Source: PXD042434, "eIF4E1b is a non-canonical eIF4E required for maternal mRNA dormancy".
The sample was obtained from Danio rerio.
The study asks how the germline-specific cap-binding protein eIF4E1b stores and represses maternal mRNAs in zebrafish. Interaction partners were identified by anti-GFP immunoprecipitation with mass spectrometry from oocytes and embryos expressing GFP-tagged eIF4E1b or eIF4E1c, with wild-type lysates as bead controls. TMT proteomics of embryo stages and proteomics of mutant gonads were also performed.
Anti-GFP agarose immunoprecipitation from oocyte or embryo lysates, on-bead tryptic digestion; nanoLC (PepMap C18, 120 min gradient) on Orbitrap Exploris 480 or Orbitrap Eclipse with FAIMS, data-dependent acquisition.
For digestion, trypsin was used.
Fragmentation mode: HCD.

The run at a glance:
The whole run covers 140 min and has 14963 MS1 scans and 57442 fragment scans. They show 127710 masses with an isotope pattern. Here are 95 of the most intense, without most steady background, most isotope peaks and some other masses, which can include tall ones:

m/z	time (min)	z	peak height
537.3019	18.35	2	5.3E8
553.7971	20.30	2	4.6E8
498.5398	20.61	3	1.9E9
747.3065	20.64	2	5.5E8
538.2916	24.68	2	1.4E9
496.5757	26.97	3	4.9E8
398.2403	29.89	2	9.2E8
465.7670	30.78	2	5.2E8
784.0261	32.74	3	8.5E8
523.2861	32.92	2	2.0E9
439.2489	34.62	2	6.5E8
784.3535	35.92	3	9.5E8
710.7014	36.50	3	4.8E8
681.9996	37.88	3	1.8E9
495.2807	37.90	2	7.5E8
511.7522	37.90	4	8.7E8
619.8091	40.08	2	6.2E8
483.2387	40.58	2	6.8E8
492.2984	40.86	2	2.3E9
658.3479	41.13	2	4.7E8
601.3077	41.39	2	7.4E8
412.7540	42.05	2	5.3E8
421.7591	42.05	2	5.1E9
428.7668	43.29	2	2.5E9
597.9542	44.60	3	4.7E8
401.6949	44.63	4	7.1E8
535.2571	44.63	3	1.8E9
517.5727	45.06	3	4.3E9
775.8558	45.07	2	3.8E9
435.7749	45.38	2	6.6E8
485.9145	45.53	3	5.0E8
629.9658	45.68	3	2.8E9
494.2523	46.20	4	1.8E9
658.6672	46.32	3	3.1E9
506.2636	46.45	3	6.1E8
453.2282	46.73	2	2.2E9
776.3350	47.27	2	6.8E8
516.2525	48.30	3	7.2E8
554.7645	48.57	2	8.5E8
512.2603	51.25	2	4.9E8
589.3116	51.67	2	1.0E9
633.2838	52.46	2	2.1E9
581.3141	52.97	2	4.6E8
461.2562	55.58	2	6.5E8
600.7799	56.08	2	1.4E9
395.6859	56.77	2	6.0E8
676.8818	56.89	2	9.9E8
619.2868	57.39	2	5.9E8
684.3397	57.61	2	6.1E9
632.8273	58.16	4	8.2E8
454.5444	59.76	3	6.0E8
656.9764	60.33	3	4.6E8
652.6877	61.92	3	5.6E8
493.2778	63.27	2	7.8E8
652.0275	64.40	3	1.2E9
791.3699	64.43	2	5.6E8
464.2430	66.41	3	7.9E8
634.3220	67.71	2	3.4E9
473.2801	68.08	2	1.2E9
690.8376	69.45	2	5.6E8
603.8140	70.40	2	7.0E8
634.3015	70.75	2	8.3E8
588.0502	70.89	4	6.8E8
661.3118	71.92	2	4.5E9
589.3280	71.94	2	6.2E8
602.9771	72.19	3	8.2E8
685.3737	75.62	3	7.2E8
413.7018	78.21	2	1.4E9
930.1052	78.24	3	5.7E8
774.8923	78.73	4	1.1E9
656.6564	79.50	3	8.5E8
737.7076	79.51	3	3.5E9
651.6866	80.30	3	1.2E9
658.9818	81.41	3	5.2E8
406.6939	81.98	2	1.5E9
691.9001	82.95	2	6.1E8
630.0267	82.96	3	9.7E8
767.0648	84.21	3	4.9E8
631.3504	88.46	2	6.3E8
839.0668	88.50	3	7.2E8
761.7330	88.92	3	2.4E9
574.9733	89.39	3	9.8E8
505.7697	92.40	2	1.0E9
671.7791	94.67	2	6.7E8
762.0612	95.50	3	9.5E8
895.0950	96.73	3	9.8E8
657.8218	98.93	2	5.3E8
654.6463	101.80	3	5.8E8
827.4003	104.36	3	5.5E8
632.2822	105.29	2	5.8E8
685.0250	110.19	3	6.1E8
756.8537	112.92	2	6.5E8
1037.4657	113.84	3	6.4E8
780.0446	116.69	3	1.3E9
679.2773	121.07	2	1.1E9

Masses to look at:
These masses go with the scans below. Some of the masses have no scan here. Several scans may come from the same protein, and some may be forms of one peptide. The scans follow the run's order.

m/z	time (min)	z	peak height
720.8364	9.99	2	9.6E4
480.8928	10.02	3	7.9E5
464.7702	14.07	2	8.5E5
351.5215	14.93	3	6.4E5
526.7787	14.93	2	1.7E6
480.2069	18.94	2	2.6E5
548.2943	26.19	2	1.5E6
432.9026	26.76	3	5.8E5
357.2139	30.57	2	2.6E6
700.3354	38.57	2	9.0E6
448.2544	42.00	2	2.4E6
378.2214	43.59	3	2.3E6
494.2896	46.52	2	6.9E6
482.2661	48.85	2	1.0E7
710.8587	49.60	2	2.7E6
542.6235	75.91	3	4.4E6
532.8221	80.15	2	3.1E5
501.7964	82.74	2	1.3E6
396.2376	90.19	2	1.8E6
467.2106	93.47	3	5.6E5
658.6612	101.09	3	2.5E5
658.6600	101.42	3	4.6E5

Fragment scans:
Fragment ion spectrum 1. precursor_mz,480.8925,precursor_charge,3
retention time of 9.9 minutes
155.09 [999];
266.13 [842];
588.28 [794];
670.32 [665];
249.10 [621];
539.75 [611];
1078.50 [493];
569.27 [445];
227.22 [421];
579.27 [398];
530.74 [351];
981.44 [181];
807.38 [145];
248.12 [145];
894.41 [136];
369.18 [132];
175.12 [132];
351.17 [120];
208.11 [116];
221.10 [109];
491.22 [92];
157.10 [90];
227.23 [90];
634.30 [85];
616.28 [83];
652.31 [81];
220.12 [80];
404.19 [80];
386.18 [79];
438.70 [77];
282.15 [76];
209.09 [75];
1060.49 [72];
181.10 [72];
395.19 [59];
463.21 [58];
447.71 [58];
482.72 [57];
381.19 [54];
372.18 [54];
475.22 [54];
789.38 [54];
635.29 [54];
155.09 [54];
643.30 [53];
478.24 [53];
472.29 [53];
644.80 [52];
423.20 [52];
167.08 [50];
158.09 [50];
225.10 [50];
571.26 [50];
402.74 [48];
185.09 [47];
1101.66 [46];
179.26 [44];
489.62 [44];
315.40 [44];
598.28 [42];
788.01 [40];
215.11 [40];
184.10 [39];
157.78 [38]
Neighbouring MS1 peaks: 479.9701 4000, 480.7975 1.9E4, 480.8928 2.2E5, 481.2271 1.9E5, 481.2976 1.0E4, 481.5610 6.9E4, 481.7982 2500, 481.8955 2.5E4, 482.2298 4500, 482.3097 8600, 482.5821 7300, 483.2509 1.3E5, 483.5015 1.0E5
Peptide: HQPPSSHTSSGYR [0.99]
From: Filamin B, beta (actin-binding protein 278) (flnbb, F1QGL5)
Peak identities: 175.12 -> y1 | 569.27 -> y5 | 670.32 -> y6 | 807.38 -> y7 | 404.19 -> y7^2 | 894.41 -> y8 | 447.71 -> y8^2 | 981.44 -> y9 | 491.22 -> y9^2 | 1078.50 -> y10 | 539.75 -> y10^2 | 588.28 -> y11^2 | 652.31 -> y12^2 | 266.13 -> b2 | 634.30 -> b6 | 386.18 -> b7^2 | 158.09 -> y1-NH3 | 395.19 -> y7-H2O^2 | 438.70 -> y8-H2O^2 | 1060.49 -> y10-H2O | 530.74 -> y10-H2O^2 | 579.27 -> y11-H2O^2 | 643.30 -> y12-H2O^2 | 248.12 -> b2-H2O | 249.10 -> b2-NH3 | 616.28 -> b6-H2O | 475.22 -> p-NH3^3 | 157.10 -> int(PS-CO) | 167.08 -> int(PS-H2O) | 185.09 -> int(PS) | 225.10 -> int(SH) | 282.15 -> int(PPS) | 369.18 -> int(PPSS)

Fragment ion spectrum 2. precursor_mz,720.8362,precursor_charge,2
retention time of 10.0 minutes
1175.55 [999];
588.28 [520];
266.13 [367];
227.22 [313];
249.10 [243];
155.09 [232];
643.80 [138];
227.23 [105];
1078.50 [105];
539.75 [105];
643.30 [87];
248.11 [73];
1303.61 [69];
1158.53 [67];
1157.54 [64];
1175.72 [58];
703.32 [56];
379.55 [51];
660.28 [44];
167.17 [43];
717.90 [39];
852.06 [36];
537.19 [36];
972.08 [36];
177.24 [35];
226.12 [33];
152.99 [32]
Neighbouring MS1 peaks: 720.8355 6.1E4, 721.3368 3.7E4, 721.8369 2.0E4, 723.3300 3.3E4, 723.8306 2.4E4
The same neutral mass as scan 1, at another charge and at about the same time. The peaks in common include that scan's b2, y10, y10^2 and y11^2.
Peptide: HQPPSSHTSSGYR [0.90]
From: Filamin B, beta (actin-binding protein 278) (flnbb, F1QGL5)
Peak identities: 1078.50 -> y10 | 539.75 -> y10^2 | 1175.55 -> y11 | 588.28 -> y11^2 | 1303.61 -> y12 | 266.13 -> b2 | 1157.54 -> y11-H2O | 1158.53 -> y11-NH3 | 643.30 -> y12-H2O^2 | 643.80 -> y12-NH3^2 | 248.11 -> b2-H2O | 249.10 -> b2-NH3

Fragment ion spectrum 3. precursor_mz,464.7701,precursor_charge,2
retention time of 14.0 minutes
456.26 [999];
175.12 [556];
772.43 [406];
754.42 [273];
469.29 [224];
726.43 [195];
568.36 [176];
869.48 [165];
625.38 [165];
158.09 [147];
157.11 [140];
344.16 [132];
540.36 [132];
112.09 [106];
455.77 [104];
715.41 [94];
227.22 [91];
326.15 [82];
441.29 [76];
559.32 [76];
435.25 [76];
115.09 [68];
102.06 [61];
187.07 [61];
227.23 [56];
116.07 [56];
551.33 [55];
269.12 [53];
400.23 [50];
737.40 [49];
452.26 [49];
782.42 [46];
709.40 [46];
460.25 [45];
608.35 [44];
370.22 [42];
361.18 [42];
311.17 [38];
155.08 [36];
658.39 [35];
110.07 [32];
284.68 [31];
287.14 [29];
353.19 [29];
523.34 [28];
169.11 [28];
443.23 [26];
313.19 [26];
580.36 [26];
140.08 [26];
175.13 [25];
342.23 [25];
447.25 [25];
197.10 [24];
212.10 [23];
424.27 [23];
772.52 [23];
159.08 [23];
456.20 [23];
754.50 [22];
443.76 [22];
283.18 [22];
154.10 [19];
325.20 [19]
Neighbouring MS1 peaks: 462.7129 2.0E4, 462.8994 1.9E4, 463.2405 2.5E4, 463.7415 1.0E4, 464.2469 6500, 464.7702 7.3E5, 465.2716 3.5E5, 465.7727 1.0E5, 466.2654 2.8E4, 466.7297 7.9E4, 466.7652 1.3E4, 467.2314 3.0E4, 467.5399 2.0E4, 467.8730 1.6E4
Peptide: RGGVVVGER [0.99]
From: Filamin B, beta (actin-binding protein 278) (flnbb, F1QGL5)
Peak identities: 175.12 -> y1 | 361.18 -> y3 | 460.25 -> y4 | 559.32 -> y5 | 658.39 -> y6 | 715.41 -> y7 | 772.43 -> y8 | 370.22 -> b4 | 469.29 -> b5 | 568.36 -> b6 | 284.68 -> b6^2 | 625.38 -> b7 | 313.19 -> b7^2 | 754.42 -> b8 | 157.11 -> y1-H2O | 158.09 -> y1-NH3 | 287.14 -> y2-NH3 | 344.16 -> y3-NH3 | 443.23 -> y4-NH3 | 197.10 -> b2-NH3 | 353.19 -> b4-NH3 | 452.26 -> b5-NH3 | 551.33 -> b6-NH3 | 608.35 -> b7-NH3 | 737.40 -> b8-NH3 | 342.23 -> a4 | 441.29 -> a5 | 540.36 -> a6 | 726.43 -> a8 | 455.77 -> p-H2O^2 | 456.26 -> p-NH3^2 | 159.08 -> int(GE-CO) | 187.07 -> int(GE) | 102.06 -> imm(E) | 112.09 -> imm(R-NH3)

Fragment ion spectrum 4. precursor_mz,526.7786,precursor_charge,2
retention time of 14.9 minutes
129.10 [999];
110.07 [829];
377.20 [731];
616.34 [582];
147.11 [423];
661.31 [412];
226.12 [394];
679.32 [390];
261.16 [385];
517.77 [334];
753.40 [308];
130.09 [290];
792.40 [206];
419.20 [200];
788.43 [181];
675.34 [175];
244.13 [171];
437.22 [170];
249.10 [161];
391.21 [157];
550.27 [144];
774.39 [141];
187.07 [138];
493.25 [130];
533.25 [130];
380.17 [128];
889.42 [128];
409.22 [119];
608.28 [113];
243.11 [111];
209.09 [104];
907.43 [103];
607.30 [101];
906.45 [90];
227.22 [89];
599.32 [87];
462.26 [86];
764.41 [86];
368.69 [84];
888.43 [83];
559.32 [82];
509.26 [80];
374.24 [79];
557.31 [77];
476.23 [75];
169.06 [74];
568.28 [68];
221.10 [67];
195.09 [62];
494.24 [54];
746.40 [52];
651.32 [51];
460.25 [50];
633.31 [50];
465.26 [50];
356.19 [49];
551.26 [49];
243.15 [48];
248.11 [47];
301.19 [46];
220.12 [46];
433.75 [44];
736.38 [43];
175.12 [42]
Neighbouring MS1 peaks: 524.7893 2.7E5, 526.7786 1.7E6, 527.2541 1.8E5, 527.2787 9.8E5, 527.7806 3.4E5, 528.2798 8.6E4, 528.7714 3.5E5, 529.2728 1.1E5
Peptide: EGIHGGQLNK [0.99]
From: Profilin (pfn2b, Q802D5)
Peak identities: 147.11 -> y1 | 261.16 -> y2 | 374.24 -> y3 | 559.32 -> y5 | 616.34 -> y6 | 753.40 -> y7 | 377.20 -> y7^2 | 433.75 -> y8^2 | 462.26 -> y9^2 | 187.07 -> b2 | 437.22 -> b4 | 494.24 -> b5 | 551.26 -> b6 | 679.32 -> b7 | 792.40 -> b8 | 906.45 -> b9 | 129.10 -> y1-H2O | 130.09 -> y1-NH3 | 243.15 -> y2-H2O | 244.13 -> y2-NH3 | 599.32 -> y6-NH3 | 736.38 -> y7-NH3 | 368.69 -> y7-NH3^2 | 169.06 -> b2-H2O | 419.20 -> b4-H2O | 476.23 -> b5-H2O | 533.25 -> b6-H2O | 661.31 -> b7-H2O | 774.39 -> b8-H2O | 888.43 -> b9-H2O | 889.42 -> b9-NH3 | 409.22 -> a4 | 651.32 -> a7 | 764.41 -> a8 | 517.77 -> p-H2O^2 | 195.09 -> int(HG) | 243.11 -> int(GGQ) | 356.19 -> int(QLN) | 380.17 -> int(HGGQ) | 110.07 -> imm(H)

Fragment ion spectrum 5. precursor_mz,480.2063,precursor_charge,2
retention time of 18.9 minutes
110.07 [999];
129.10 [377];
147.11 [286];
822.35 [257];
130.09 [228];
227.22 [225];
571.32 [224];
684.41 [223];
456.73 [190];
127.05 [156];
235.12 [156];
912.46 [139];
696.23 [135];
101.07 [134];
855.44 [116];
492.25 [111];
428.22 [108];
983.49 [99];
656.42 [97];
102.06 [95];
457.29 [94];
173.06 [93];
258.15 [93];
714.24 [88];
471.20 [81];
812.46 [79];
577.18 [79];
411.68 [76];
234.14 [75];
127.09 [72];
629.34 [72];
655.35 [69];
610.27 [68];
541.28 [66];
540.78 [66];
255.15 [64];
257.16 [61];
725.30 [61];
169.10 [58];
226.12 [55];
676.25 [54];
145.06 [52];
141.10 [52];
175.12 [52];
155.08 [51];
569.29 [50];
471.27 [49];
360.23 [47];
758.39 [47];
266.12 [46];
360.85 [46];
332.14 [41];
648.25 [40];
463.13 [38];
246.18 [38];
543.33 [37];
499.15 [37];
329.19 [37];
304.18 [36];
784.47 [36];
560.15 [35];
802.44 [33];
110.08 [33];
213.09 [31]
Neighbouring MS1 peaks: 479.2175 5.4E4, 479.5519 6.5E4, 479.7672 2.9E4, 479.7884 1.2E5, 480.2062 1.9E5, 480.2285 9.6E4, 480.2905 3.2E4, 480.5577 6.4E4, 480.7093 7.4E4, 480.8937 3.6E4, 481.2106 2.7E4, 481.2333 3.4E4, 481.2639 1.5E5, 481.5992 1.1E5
Peptide: HPDC[+45.9877]TNVK [0.90]
From: E3 ubiquitin-protein ligase TRIP12 (trip12, F1RCR6)
Peak identities: 147.11 -> y1 | 246.18 -> y2 | 360.23 -> y3 | 610.27 -> y5 | 725.30 -> y6 | 822.35 -> y7 | 411.68 -> y7^2 | 235.12 -> b2 | 499.15 -> b4 | 714.24 -> b6 | 129.10 -> y1-H2O | 130.09 -> y1-NH3 | 332.14 -> b3-H2O | 696.23 -> b6-H2O | 471.20 -> p-H2O^2 | 463.13 -> int(PDC[+45.9877]T) | 577.18 -> int(PDC[+45.9877]TN) | 676.25 -> int(PDC[+45.9877]TNV) | 110.07 -> imm(H)

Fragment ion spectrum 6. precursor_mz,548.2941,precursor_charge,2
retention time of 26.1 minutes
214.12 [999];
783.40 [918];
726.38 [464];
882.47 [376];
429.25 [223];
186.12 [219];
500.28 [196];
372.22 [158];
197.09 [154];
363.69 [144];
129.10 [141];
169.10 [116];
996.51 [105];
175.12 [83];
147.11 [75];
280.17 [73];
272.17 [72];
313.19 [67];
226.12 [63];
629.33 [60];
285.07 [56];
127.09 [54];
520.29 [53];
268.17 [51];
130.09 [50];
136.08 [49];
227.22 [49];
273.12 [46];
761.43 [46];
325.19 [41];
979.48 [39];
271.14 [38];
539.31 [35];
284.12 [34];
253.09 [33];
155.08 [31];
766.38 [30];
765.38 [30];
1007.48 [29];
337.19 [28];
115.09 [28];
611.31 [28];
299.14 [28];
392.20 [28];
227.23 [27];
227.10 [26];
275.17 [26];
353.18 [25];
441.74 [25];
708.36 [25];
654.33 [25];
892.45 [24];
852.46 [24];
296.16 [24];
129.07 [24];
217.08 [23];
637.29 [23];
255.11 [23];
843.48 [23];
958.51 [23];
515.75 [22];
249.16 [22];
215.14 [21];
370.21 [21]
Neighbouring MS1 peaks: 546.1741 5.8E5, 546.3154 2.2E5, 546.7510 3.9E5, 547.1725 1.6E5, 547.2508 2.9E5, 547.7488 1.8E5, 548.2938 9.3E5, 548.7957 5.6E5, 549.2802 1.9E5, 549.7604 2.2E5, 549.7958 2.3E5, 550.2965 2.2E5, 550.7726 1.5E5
Peptide: VNVGPEAGPQK [0.99]
From: Filamin B, beta (actin-binding protein 278) (flnbb, F1QGL5)
Peak identities: 147.11 -> y1 | 275.17 -> y2 | 372.22 -> y3 | 429.25 -> y4 | 500.28 -> y5 | 629.33 -> y6 | 726.38 -> y7 | 363.69 -> y7^2 | 783.40 -> y8 | 392.20 -> y8^2 | 882.47 -> y9 | 441.74 -> y9^2 | 996.51 -> y10 | 214.12 -> b2 | 313.19 -> b3 | 370.21 -> b4 | 129.10 -> y1-H2O | 130.09 -> y1-NH3 | 611.31 -> y6-H2O | 708.36 -> y7-H2O | 766.38 -> y8-NH3 | 979.48 -> y10-NH3 | 197.09 -> b2-NH3 | 296.16 -> b3-NH3 | 353.18 -> b4-NH3 | 186.12 -> a2 | 127.09 -> int(GP-CO) | 129.07 -> int(AG) | 155.08 -> int(GP) | 226.12 -> int(PQ) | 227.10 -> int(PE) | 271.14 -> int(NVG) | 284.12 -> int(GPE)

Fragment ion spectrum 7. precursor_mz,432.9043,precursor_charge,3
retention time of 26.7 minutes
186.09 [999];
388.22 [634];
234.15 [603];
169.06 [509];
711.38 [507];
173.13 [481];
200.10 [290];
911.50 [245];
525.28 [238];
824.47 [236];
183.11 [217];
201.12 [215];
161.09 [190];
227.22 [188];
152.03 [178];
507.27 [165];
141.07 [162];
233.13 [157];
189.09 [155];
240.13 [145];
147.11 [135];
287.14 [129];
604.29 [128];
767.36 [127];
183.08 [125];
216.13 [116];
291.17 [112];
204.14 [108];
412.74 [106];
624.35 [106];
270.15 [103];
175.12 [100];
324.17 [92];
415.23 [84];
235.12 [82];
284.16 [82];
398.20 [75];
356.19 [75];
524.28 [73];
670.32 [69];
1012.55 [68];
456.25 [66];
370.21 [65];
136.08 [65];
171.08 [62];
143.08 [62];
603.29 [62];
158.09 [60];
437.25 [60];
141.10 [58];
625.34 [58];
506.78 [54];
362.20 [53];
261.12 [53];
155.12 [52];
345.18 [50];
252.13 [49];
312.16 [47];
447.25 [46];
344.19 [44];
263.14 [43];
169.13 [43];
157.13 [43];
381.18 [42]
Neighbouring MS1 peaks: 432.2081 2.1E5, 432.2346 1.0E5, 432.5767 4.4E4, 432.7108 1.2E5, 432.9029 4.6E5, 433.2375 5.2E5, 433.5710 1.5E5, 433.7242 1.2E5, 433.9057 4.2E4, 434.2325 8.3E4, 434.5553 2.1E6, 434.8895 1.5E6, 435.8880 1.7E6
Peptide: GQVTSLSVHPSGK [0.99]
From: p21-activated protein kinase-interacting protein 1-like (pak1ip1, Q6TNS2)
Peak identities: 147.11 -> y1 | 204.14 -> y2 | 291.17 -> y3 | 388.22 -> y4 | 525.28 -> y5 | 263.14 -> y5^2 | 624.35 -> y6 | 711.38 -> y7 | 356.19 -> y7^2 | 824.47 -> y8 | 412.74 -> y8^2 | 911.50 -> y9 | 456.25 -> y9^2 | 1012.55 -> y10 | 506.78 -> y10^2 | 186.09 -> b2 | 370.21 -> y4-H2O | 507.27 -> y5-H2O | 447.25 -> y9-H2O^2 | 169.06 -> b2-NH3 | 158.09 -> a2 | 161.09 -> int(TS-CO) | 171.08 -> int(TS-H2O) | 173.13 -> int(VT-CO) | 183.11 -> int(VT-H2O) | 189.09 -> int(TS) | 201.12 -> int(VT) | 235.12 -> int(HP) | 324.17 -> int(SVH) | 437.25 -> int(LSVH)

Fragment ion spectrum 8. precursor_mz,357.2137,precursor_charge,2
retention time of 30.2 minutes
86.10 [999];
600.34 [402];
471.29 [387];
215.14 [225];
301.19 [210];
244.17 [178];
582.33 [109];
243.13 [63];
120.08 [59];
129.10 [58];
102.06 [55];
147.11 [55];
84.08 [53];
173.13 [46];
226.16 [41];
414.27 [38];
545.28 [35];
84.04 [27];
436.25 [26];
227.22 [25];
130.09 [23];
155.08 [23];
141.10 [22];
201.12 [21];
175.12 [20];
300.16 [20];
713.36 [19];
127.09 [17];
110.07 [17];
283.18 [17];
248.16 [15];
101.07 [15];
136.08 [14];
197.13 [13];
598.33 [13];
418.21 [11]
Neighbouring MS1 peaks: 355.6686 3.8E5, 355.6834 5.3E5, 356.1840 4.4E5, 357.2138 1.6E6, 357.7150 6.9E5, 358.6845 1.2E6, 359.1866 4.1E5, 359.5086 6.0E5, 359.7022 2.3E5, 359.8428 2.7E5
Peptide: LEGLGPK [0.99]
From: Nuclear receptor corepressor 1 isoform X1 (ncor1, A0A8M3B2M9)
Peak identities: 147.11 -> y1 | 244.17 -> y2 | 301.19 -> y3 | 414.27 -> y4 | 471.29 -> y5 | 600.34 -> y6 | 243.13 -> b2 | 300.16 -> b3 | 129.10 -> y1-H2O | 130.09 -> y1-NH3 | 226.16 -> y2-H2O | 283.18 -> y3-H2O | 582.33 -> y6-H2O | 215.14 -> a2 | 127.09 -> int(GP-CO) | 155.08 -> int(GP) | 84.04 -> imm(E-H2O) | 84.08 -> imm(K-NH3) | 86.10 -> imm(L/I) | 102.06 -> imm(E)

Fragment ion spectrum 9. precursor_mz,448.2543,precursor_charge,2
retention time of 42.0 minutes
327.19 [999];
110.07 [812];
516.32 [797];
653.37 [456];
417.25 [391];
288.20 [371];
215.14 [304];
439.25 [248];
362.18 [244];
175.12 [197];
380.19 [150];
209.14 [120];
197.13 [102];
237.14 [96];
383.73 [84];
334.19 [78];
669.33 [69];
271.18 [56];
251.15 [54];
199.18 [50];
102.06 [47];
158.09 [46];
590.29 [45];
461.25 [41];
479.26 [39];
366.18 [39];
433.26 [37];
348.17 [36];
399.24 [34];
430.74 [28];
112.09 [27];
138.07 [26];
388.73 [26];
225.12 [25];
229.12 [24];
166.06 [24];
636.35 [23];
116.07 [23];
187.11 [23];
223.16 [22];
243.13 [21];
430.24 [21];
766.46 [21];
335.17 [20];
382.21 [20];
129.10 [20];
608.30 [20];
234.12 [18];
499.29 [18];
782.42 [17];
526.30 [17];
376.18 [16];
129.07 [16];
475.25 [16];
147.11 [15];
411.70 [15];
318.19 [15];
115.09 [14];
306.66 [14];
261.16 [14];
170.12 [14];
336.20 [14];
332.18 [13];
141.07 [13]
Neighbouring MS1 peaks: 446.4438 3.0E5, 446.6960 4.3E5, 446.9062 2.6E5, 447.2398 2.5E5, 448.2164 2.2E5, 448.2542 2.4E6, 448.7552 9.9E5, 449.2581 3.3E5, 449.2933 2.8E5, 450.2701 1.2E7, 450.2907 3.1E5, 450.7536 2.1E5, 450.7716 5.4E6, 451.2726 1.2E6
Peptide: HLEDIIR [0.55]
From: E3 ubiquitin-protein ligase TRIP12 (trip12, F1RCR6), if the peptide is right
Peak identities: 175.12 -> y1 | 288.20 -> y2 | 516.32 -> y4 | 251.15 -> b2 | 380.19 -> b3 | 608.30 -> b5 | 158.09 -> y1-NH3 | 271.18 -> y2-NH3 | 499.29 -> y4-NH3 | 362.18 -> b3-H2O | 590.29 -> b5-H2O | 223.16 -> a2 | 439.25 -> p-H2O^2 | 215.14 -> int(LE-CO) | 225.12 -> int(LE-H2O) | 229.12 -> int(DI) | 243.13 -> int(LE) | 102.06 -> imm(E) | 110.07 -> imm(H) | 112.09 -> imm(R-NH3)

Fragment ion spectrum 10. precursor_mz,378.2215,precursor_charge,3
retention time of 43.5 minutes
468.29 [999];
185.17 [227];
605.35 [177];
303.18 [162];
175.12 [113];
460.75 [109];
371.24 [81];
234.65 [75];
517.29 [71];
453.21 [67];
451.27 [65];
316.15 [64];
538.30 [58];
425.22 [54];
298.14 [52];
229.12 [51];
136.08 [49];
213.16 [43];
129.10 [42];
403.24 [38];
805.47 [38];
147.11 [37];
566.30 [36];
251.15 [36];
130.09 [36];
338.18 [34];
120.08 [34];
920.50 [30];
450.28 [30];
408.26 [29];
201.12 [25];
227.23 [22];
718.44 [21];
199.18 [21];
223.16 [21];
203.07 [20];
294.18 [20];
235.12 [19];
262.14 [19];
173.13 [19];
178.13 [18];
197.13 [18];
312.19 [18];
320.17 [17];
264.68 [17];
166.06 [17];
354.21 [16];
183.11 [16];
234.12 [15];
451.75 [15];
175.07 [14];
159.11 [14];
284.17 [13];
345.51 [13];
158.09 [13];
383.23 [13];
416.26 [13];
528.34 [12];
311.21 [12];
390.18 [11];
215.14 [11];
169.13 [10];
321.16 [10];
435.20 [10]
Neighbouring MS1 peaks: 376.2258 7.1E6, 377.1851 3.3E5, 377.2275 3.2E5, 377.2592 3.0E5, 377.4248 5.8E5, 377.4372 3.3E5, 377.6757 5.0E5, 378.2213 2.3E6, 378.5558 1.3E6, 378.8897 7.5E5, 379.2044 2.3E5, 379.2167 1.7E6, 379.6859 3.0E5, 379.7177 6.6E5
Peptide: unassigned

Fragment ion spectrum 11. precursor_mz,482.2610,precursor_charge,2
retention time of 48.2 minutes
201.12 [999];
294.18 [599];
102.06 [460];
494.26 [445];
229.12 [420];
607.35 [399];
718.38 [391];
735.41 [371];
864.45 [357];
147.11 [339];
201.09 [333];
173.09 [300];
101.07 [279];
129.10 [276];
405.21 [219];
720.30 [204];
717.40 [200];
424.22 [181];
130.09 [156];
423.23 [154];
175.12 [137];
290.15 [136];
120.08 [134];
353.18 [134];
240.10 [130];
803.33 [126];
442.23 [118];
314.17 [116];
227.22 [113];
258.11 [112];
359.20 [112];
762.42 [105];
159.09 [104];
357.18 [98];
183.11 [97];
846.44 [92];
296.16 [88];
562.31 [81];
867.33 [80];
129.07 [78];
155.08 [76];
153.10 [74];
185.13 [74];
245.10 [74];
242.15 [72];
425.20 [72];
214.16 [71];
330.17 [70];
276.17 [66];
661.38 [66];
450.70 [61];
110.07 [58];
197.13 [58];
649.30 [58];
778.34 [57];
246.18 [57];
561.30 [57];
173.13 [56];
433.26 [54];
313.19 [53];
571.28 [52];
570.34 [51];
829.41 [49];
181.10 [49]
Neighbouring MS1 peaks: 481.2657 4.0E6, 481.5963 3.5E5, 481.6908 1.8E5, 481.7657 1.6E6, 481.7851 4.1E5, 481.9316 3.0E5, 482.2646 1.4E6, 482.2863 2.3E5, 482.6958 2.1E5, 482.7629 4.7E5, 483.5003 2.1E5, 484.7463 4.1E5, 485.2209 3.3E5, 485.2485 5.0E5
Peptide: VEQLAEFK [0.99]
From: Filamin B, beta (actin-binding protein 278) (flnbb, F1QGL5)
Peak identities: 147.11 -> y1 | 294.18 -> y2 | 423.23 -> y3 | 494.26 -> y4 | 607.35 -> y5 | 735.41 -> y6 | 864.45 -> y7 | 229.12 -> b2 | 357.18 -> b3 | 129.10 -> y1-H2O | 130.09 -> y1-NH3 | 276.17 -> y2-H2O | 405.21 -> y3-H2O | 717.40 -> y6-H2O | 718.38 -> y6-NH3 | 359.20 -> y6-H2O^2 | 846.44 -> y7-H2O | 201.12 -> a2 | 173.09 -> int(AE-CO) | 185.13 -> int(LA) | 201.09 -> int(AE) | 214.16 -> int(QL-CO) | 240.10 -> int(EQ-H2O) | 242.15 -> int(QL) | 258.11 -> int(EQ) | 296.16 -> int(LAE-H2O) | 313.19 -> int(QLA) | 314.17 -> int(LAE) | 442.23 -> int(EQLA) | 101.07 -> imm(Q) | 102.06 -> imm(E) | 120.08 -> imm(F)

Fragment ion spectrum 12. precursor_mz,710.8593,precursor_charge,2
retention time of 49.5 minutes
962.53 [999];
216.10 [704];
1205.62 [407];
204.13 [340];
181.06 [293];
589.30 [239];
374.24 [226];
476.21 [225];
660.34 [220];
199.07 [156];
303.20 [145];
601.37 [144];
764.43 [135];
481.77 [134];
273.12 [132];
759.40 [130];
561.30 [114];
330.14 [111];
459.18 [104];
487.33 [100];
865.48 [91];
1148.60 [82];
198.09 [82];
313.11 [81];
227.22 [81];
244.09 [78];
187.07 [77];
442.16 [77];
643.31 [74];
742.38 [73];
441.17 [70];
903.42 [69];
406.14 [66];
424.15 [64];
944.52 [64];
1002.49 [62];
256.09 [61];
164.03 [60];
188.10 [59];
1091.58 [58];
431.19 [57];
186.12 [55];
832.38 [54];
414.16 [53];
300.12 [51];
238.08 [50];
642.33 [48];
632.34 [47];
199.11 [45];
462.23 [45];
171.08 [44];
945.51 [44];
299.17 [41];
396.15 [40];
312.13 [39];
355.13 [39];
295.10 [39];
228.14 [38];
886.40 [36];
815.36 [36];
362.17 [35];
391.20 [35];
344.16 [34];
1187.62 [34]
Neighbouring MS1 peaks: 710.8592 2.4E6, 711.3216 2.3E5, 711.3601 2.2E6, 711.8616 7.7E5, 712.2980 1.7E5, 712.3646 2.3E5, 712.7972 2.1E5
Peptide: SQGGEPTYNIAVGK [0.99]
From: Profilin (pfn2b, Q802D5)
Peak identities: 204.13 -> y2 | 303.20 -> y3 | 374.24 -> y4 | 487.33 -> y5 | 601.37 -> y6 | 764.43 -> y7 | 865.48 -> y8 | 962.53 -> y9 | 481.77 -> y9^2 | 1091.58 -> y10 | 1148.60 -> y11 | 1205.62 -> y12 | 216.10 -> b2 | 273.12 -> b3 | 330.14 -> b4 | 459.18 -> b5 | 186.12 -> y2-H2O | 944.52 -> y9-H2O | 945.51 -> y9-NH3 | 1187.62 -> y12-H2O | 198.09 -> b2-H2O | 199.07 -> b2-NH3 | 256.09 -> b3-NH3 | 312.13 -> b4-H2O | 313.11 -> b4-NH3 | 441.17 -> b5-H2O | 442.16 -> b5-NH3 | 188.10 -> a2 | 431.19 -> a5 | 187.07 -> int(GE) | 199.11 -> int(PT) | 228.14 -> int(NI) | 244.09 -> int(GGE) | 299.17 -> int(NIA) | 344.16 -> int(PTY-H2O) | 362.17 -> int(PTY) | 391.20 -> int(YNI) | 462.23 -> int(YNIA) | 476.21 -> int(PTYN) | 589.30 -> int(PTYNI) | 660.34 -> int(PTYNIA)

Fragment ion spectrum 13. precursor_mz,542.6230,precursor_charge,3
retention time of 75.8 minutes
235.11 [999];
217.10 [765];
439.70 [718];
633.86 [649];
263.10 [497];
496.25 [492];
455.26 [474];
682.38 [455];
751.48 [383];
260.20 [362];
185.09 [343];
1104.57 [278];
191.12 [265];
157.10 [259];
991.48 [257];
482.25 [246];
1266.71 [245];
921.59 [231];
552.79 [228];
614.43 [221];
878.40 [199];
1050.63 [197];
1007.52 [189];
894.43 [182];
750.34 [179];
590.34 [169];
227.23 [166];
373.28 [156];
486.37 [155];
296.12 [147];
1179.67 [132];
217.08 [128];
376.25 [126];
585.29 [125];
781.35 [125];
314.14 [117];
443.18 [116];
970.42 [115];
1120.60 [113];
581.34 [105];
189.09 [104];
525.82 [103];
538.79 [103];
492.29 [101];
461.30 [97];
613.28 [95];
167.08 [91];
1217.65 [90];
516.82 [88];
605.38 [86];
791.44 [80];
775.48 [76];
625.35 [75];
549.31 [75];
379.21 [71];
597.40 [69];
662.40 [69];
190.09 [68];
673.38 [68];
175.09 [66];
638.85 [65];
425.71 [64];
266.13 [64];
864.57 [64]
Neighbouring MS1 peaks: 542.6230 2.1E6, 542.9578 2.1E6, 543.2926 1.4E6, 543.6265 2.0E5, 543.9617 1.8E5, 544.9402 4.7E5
Peptide: FDPSEEGLHQILIK [0.99]
From: Filamin B, beta (actin-binding protein 278) (flnbb, F1QGL5)
Peak identities: 260.20 -> y2 | 373.28 -> y3 | 486.37 -> y4 | 614.43 -> y5 | 751.48 -> y6 | 376.25 -> y6^2 | 864.57 -> y7 | 921.59 -> y8 | 461.30 -> y8^2 | 1050.63 -> y9 | 525.82 -> y9^2 | 1179.67 -> y10 | 590.34 -> y10^2 | 1266.71 -> y11 | 633.86 -> y11^2 | 682.38 -> y12^2 | 455.26 -> y12^3 | 263.10 -> b2 | 597.40 -> y5-NH3 | 516.82 -> y9-H2O^2 | 581.34 -> y10-H2O^2 | 673.38 -> y12-H2O^2 | 235.11 -> a2 | 157.10 -> int(PS-CO) | 167.08 -> int(PS-H2O) | 185.09 -> int(PS) | 189.09 -> int(SE-CO) | 217.08 -> int(SE) | 266.13 -> int(HQ) | 296.12 -> int(PSE-H2O) | 314.14 -> int(PSE) | 379.21 -> int(LHQ) | 443.18 -> int(PSEE) | 492.29 -> int(LHQI) | 613.28 -> int(PSEEGL)

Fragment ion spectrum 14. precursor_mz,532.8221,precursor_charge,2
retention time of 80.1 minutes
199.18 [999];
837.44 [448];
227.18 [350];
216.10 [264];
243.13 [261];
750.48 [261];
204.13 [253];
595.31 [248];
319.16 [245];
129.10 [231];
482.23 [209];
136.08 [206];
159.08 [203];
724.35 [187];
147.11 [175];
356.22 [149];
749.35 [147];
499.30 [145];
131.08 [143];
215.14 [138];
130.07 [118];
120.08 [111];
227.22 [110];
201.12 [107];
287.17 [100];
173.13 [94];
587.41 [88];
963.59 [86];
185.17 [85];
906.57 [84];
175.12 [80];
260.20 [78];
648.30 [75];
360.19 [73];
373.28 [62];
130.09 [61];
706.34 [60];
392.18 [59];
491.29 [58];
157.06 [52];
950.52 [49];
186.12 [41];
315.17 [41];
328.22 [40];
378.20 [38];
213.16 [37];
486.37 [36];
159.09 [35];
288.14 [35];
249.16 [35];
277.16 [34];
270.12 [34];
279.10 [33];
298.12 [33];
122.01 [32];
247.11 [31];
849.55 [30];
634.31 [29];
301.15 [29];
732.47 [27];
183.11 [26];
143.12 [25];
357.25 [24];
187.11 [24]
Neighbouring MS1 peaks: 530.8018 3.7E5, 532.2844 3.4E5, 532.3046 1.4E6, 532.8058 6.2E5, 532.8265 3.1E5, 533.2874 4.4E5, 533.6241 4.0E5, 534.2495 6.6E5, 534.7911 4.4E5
Peptide: TGGVYTLLLK [0.99]
From: Filamin B, beta (actin-binding protein 278) (flnbb, F1QGL5)
Peak identities: 147.11 -> y1 | 260.20 -> y2 | 373.28 -> y3 | 486.37 -> y4 | 587.41 -> y5 | 750.48 -> y6 | 849.55 -> y7 | 906.57 -> y8 | 963.59 -> y9 | 159.08 -> b2 | 216.10 -> b3 | 315.17 -> b4 | 129.10 -> y1-H2O | 130.09 -> y1-NH3 | 732.47 -> y6-H2O | 131.08 -> a2 | 287.17 -> a4 | 328.22 -> int(TLL) | 360.19 -> int(YTL-H2O) | 378.20 -> int(YTL) | 491.29 -> int(YTLL) | 136.08 -> imm(Y)
Looks chimeric with: LILELYDGK, charge 2, m/z 532.30; its peaks: 204.13 -> y2 | 227.18 -> b2 | 319.16 -> y3 | 482.23 -> y4 | 595.31 -> y5 | 724.35 -> y6 | 837.44 -> y7 | 950.52 -> y8

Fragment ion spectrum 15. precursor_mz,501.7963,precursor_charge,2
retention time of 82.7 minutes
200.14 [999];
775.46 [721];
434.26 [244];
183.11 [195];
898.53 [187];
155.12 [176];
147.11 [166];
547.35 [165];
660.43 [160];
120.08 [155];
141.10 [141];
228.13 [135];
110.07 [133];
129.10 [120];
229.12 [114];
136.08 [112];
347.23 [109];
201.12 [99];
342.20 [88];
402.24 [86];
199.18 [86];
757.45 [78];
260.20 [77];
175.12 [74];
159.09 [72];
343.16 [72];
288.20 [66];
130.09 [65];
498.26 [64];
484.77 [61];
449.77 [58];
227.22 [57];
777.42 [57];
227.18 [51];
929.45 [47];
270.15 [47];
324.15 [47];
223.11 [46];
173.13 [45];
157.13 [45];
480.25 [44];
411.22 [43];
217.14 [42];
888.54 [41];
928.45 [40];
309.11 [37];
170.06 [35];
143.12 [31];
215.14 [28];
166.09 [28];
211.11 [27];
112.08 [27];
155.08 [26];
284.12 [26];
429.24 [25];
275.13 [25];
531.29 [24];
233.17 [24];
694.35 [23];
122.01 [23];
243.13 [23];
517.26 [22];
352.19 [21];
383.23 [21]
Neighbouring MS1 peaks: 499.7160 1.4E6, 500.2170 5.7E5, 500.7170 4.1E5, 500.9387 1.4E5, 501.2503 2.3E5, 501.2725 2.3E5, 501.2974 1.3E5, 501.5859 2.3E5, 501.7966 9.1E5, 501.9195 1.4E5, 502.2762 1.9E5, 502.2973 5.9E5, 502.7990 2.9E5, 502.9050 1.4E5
Peptide: NIDLLSSLK [0.99]
From: HEAT repeat-containing 3 (heatr3, Q6P3I0)
Peak identities: 147.11 -> y1 | 260.20 -> y2 | 347.23 -> y3 | 434.26 -> y4 | 547.35 -> y5 | 660.43 -> y6 | 775.46 -> y7 | 888.54 -> y8 | 228.13 -> b2 | 343.16 -> b3 | 129.10 -> y1-H2O | 130.09 -> y1-NH3 | 757.45 -> y7-H2O | 211.11 -> b2-NH3 | 200.14 -> a2 | 173.13 -> int(LS-CO) | 183.11 -> int(LS-H2O) | 199.18 -> int(LL-CO) | 201.12 -> int(LS) | 227.18 -> int(LL) | 229.12 -> int(ID) | 342.20 -> int(IDL) | 429.24 -> int(DLLS)

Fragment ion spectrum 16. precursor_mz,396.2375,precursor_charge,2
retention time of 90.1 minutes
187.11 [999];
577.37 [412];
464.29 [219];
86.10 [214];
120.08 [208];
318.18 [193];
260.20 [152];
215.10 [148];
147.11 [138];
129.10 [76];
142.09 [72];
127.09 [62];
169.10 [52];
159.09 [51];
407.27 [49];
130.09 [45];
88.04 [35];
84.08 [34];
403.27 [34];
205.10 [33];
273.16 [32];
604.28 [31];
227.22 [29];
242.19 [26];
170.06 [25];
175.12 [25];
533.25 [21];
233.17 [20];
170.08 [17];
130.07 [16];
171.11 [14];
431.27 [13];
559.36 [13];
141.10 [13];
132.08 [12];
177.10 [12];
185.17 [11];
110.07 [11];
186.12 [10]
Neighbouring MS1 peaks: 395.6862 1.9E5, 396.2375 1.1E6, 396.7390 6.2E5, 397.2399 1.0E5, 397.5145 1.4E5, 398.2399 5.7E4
Peptide: DVLGFLK [0.99]
From: 26S proteasome non-ATPase regulatory subunit 13 (psmd13, Q7ZU69)
Peak identities: 147.11 -> y1 | 260.20 -> y2 | 407.27 -> y3 | 464.29 -> y4 | 577.37 -> y5 | 215.10 -> b2 | 129.10 -> y1-H2O | 130.09 -> y1-NH3 | 242.19 -> y2-H2O | 88.04 -> a1 | 187.11 -> a2 | 171.11 -> int(LG) | 177.10 -> int(GF-CO) | 205.10 -> int(GF) | 318.18 -> int(LGF) | 431.27 -> int(LGFL) | 84.08 -> imm(K-NH3) | 86.10 -> imm(L/I) | 120.08 -> imm(F)

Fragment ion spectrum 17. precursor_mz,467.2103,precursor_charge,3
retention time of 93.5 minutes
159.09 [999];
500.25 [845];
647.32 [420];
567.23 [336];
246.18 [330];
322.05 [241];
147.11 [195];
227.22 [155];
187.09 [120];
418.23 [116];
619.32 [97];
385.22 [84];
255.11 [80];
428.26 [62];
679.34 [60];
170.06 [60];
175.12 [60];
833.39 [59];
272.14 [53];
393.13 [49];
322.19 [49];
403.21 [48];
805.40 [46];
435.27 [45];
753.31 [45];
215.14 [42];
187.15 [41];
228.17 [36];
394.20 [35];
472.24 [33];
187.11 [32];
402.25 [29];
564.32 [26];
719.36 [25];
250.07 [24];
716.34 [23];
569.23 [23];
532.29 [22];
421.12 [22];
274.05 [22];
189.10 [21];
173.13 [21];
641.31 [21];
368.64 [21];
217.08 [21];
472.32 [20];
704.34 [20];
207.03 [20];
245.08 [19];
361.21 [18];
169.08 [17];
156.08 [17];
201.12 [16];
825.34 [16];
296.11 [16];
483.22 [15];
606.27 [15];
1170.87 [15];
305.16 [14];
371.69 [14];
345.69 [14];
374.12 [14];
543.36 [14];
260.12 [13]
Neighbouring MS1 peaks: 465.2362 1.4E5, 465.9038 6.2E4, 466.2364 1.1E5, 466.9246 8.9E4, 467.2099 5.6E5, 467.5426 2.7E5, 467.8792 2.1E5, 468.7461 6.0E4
Peptide: DRLDFWC[+45.9877]GDVK [0.90]
From: 26S proteasome non-ATPase regulatory subunit 13 (psmd13, Q7ZU69)
Peak identities: 147.11 -> y1 | 246.18 -> y2 | 361.21 -> y3 | 418.23 -> y4 | 567.23 -> y5 | 753.31 -> y6 | 272.14 -> b2 | 385.22 -> b3 | 500.25 -> b4 | 647.32 -> b5 | 833.39 -> b6 | 228.17 -> y2-H2O | 368.64 -> y6-NH3^2 | 255.11 -> b2-NH3 | 483.22 -> b4-NH3 | 619.32 -> a5 | 805.40 -> a6 | 207.03 -> int(C[+45.9877]G) | 322.05 -> int(C[+45.9877]GD) | 421.12 -> int(C[+45.9877]GDV) | 532.29 -> int(RLDF) | 159.09 -> imm(W)

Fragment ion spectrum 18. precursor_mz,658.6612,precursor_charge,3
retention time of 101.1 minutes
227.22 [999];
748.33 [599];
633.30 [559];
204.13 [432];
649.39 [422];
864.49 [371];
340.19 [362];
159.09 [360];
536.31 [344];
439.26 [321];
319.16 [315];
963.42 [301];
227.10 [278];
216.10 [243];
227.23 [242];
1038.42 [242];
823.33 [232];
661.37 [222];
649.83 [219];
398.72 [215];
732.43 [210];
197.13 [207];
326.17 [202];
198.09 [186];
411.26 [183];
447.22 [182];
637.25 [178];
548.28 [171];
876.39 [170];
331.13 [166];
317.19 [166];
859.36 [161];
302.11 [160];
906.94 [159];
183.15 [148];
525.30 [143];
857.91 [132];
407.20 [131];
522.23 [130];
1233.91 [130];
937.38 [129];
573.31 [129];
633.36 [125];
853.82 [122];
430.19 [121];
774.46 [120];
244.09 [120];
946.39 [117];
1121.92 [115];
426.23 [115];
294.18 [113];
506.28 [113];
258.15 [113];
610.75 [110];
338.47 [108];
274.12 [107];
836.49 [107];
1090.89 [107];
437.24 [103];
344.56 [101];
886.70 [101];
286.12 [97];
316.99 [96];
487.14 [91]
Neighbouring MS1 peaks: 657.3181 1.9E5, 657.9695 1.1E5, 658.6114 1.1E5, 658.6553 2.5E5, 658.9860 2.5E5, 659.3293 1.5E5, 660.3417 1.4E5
Peptide: VPELPITNFSQDWQDGK [0.98]
From: Filamin B, beta (actin-binding protein 278) (flnbb, F1QGL5)
Peak identities: 204.13 -> y2 | 319.16 -> y3 | 447.22 -> y4 | 633.30 -> y5 | 748.33 -> y6 | 876.39 -> y7 | 963.42 -> y8 | 197.13 -> b2 | 326.17 -> b3 | 439.26 -> b4 | 536.31 -> b5 | 649.39 -> b6 | 864.49 -> b8 | 430.19 -> y4-NH3 | 859.36 -> y7-NH3 | 946.39 -> y8-NH3 | 732.43 -> b7-H2O | 411.26 -> a4 | 836.49 -> a8 | 198.09 -> int(TN-H2O) | 216.10 -> int(TN) | 227.10 -> int(PE) | 244.09 -> int(QD) | 274.12 -> int(DW-CO) | 302.11 -> int(DW) | 331.13 -> int(SQD) | 340.19 -> int(PEL) | 426.23 -> int(PITN) | 437.24 -> int(PELP) | 573.31 -> int(PITNF) | 159.09 -> imm(W)

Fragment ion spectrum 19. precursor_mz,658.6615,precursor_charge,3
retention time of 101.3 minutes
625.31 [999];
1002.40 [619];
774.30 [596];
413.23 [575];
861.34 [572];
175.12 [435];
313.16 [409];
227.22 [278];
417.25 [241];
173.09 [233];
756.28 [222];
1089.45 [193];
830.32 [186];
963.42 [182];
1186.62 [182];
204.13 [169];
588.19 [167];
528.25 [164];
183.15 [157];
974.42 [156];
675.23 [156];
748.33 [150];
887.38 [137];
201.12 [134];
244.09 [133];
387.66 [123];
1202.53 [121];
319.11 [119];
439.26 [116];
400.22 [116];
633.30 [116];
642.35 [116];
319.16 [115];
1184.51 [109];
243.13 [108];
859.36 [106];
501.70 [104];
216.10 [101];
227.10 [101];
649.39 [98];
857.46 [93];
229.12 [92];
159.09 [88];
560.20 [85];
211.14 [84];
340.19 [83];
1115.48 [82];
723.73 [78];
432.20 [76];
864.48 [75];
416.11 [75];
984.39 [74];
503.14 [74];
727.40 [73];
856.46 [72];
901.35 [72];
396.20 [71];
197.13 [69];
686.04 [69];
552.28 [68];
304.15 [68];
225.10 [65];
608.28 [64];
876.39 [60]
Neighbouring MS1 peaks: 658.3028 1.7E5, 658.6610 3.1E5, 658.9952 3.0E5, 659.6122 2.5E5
The same precursor as scan 18 and at about the same time. Shared peaks include scan 18's b6, b8, y2, y3, y5, y6, y7 and y8.
Peptide: VPELPITNFSQDWQDGK [0.90]
From: Filamin B, beta (actin-binding protein 278) (flnbb, F1QGL5)
Peak identities: 204.13 -> y2 | 319.16 -> y3 | 633.30 -> y5 | 748.33 -> y6 | 876.39 -> y7 | 963.42 -> y8 | 197.13 -> b2 | 439.26 -> b4 | 649.39 -> b6 | 864.48 -> b8 | 859.36 -> y7-NH3 | 159.09 -> imm(W)

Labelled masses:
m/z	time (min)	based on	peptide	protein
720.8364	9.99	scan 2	HQPPSSHTSSGYR	flnbb
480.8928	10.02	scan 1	HQPPSSHTSSGYR	flnbb
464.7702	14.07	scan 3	RGGVVVGER	flnbb
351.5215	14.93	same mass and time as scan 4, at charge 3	EGIHGGQLNK	pfn2b
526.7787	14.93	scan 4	EGIHGGQLNK	pfn2b
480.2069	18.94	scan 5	HPDC[+45.9877]TNVK	trip12
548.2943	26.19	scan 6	VNVGPEAGPQK	flnbb
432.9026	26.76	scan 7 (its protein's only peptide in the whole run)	GQVTSLSVHPSGK	pak1ip1 (rests on one peptide)
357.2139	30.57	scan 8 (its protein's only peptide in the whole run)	LEGLGPK	ncor1 (rests on one peptide)
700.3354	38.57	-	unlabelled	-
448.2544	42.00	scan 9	HLEDIIR (uncertain)	trip12, if the peptide is right
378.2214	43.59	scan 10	unlabelled	-
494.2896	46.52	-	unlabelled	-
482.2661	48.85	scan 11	VEQLAEFK	flnbb
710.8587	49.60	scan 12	SQGGEPTYNIAVGK	pfn2b
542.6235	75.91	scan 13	FDPSEEGLHQILIK	flnbb
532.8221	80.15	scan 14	TGGVYTLLLK	flnbb
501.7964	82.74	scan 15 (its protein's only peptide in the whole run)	NIDLLSSLK	heatr3 (rests on one peptide)
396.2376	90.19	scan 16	DVLGFLK	psmd13
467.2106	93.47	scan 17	DRLDFWC[+45.9877]GDVK	psmd13
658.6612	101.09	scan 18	VPELPITNFSQDWQDGK	flnbb
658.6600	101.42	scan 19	VPELPITNFSQDWQDGK	flnbb

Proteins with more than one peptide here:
- Scans 1, 2, 3, 6, 11, 13, 14, 18 and 19: 7 peptides of Filamin B, beta (actin-binding protein 278) (flnbb, F1QGL5). These scans cover residues 160-176, 280-287, 352-362, 758-767, 794-802, 1527-1539 and 1605-1618 of its 2233 residues.
- Scans 4 and 12: 2 peptides of Profilin (pfn2b, Q802D5). These scans cover residues 92-105 and 117-126 of its 140 residues.
- Scans 16 and 17: 2 peptides of 26S proteasome non-ATPase regulatory subunit 13 (psmd13, Q7ZU69). These scans cover residues 3-9 and 353-363 of its 378 residues.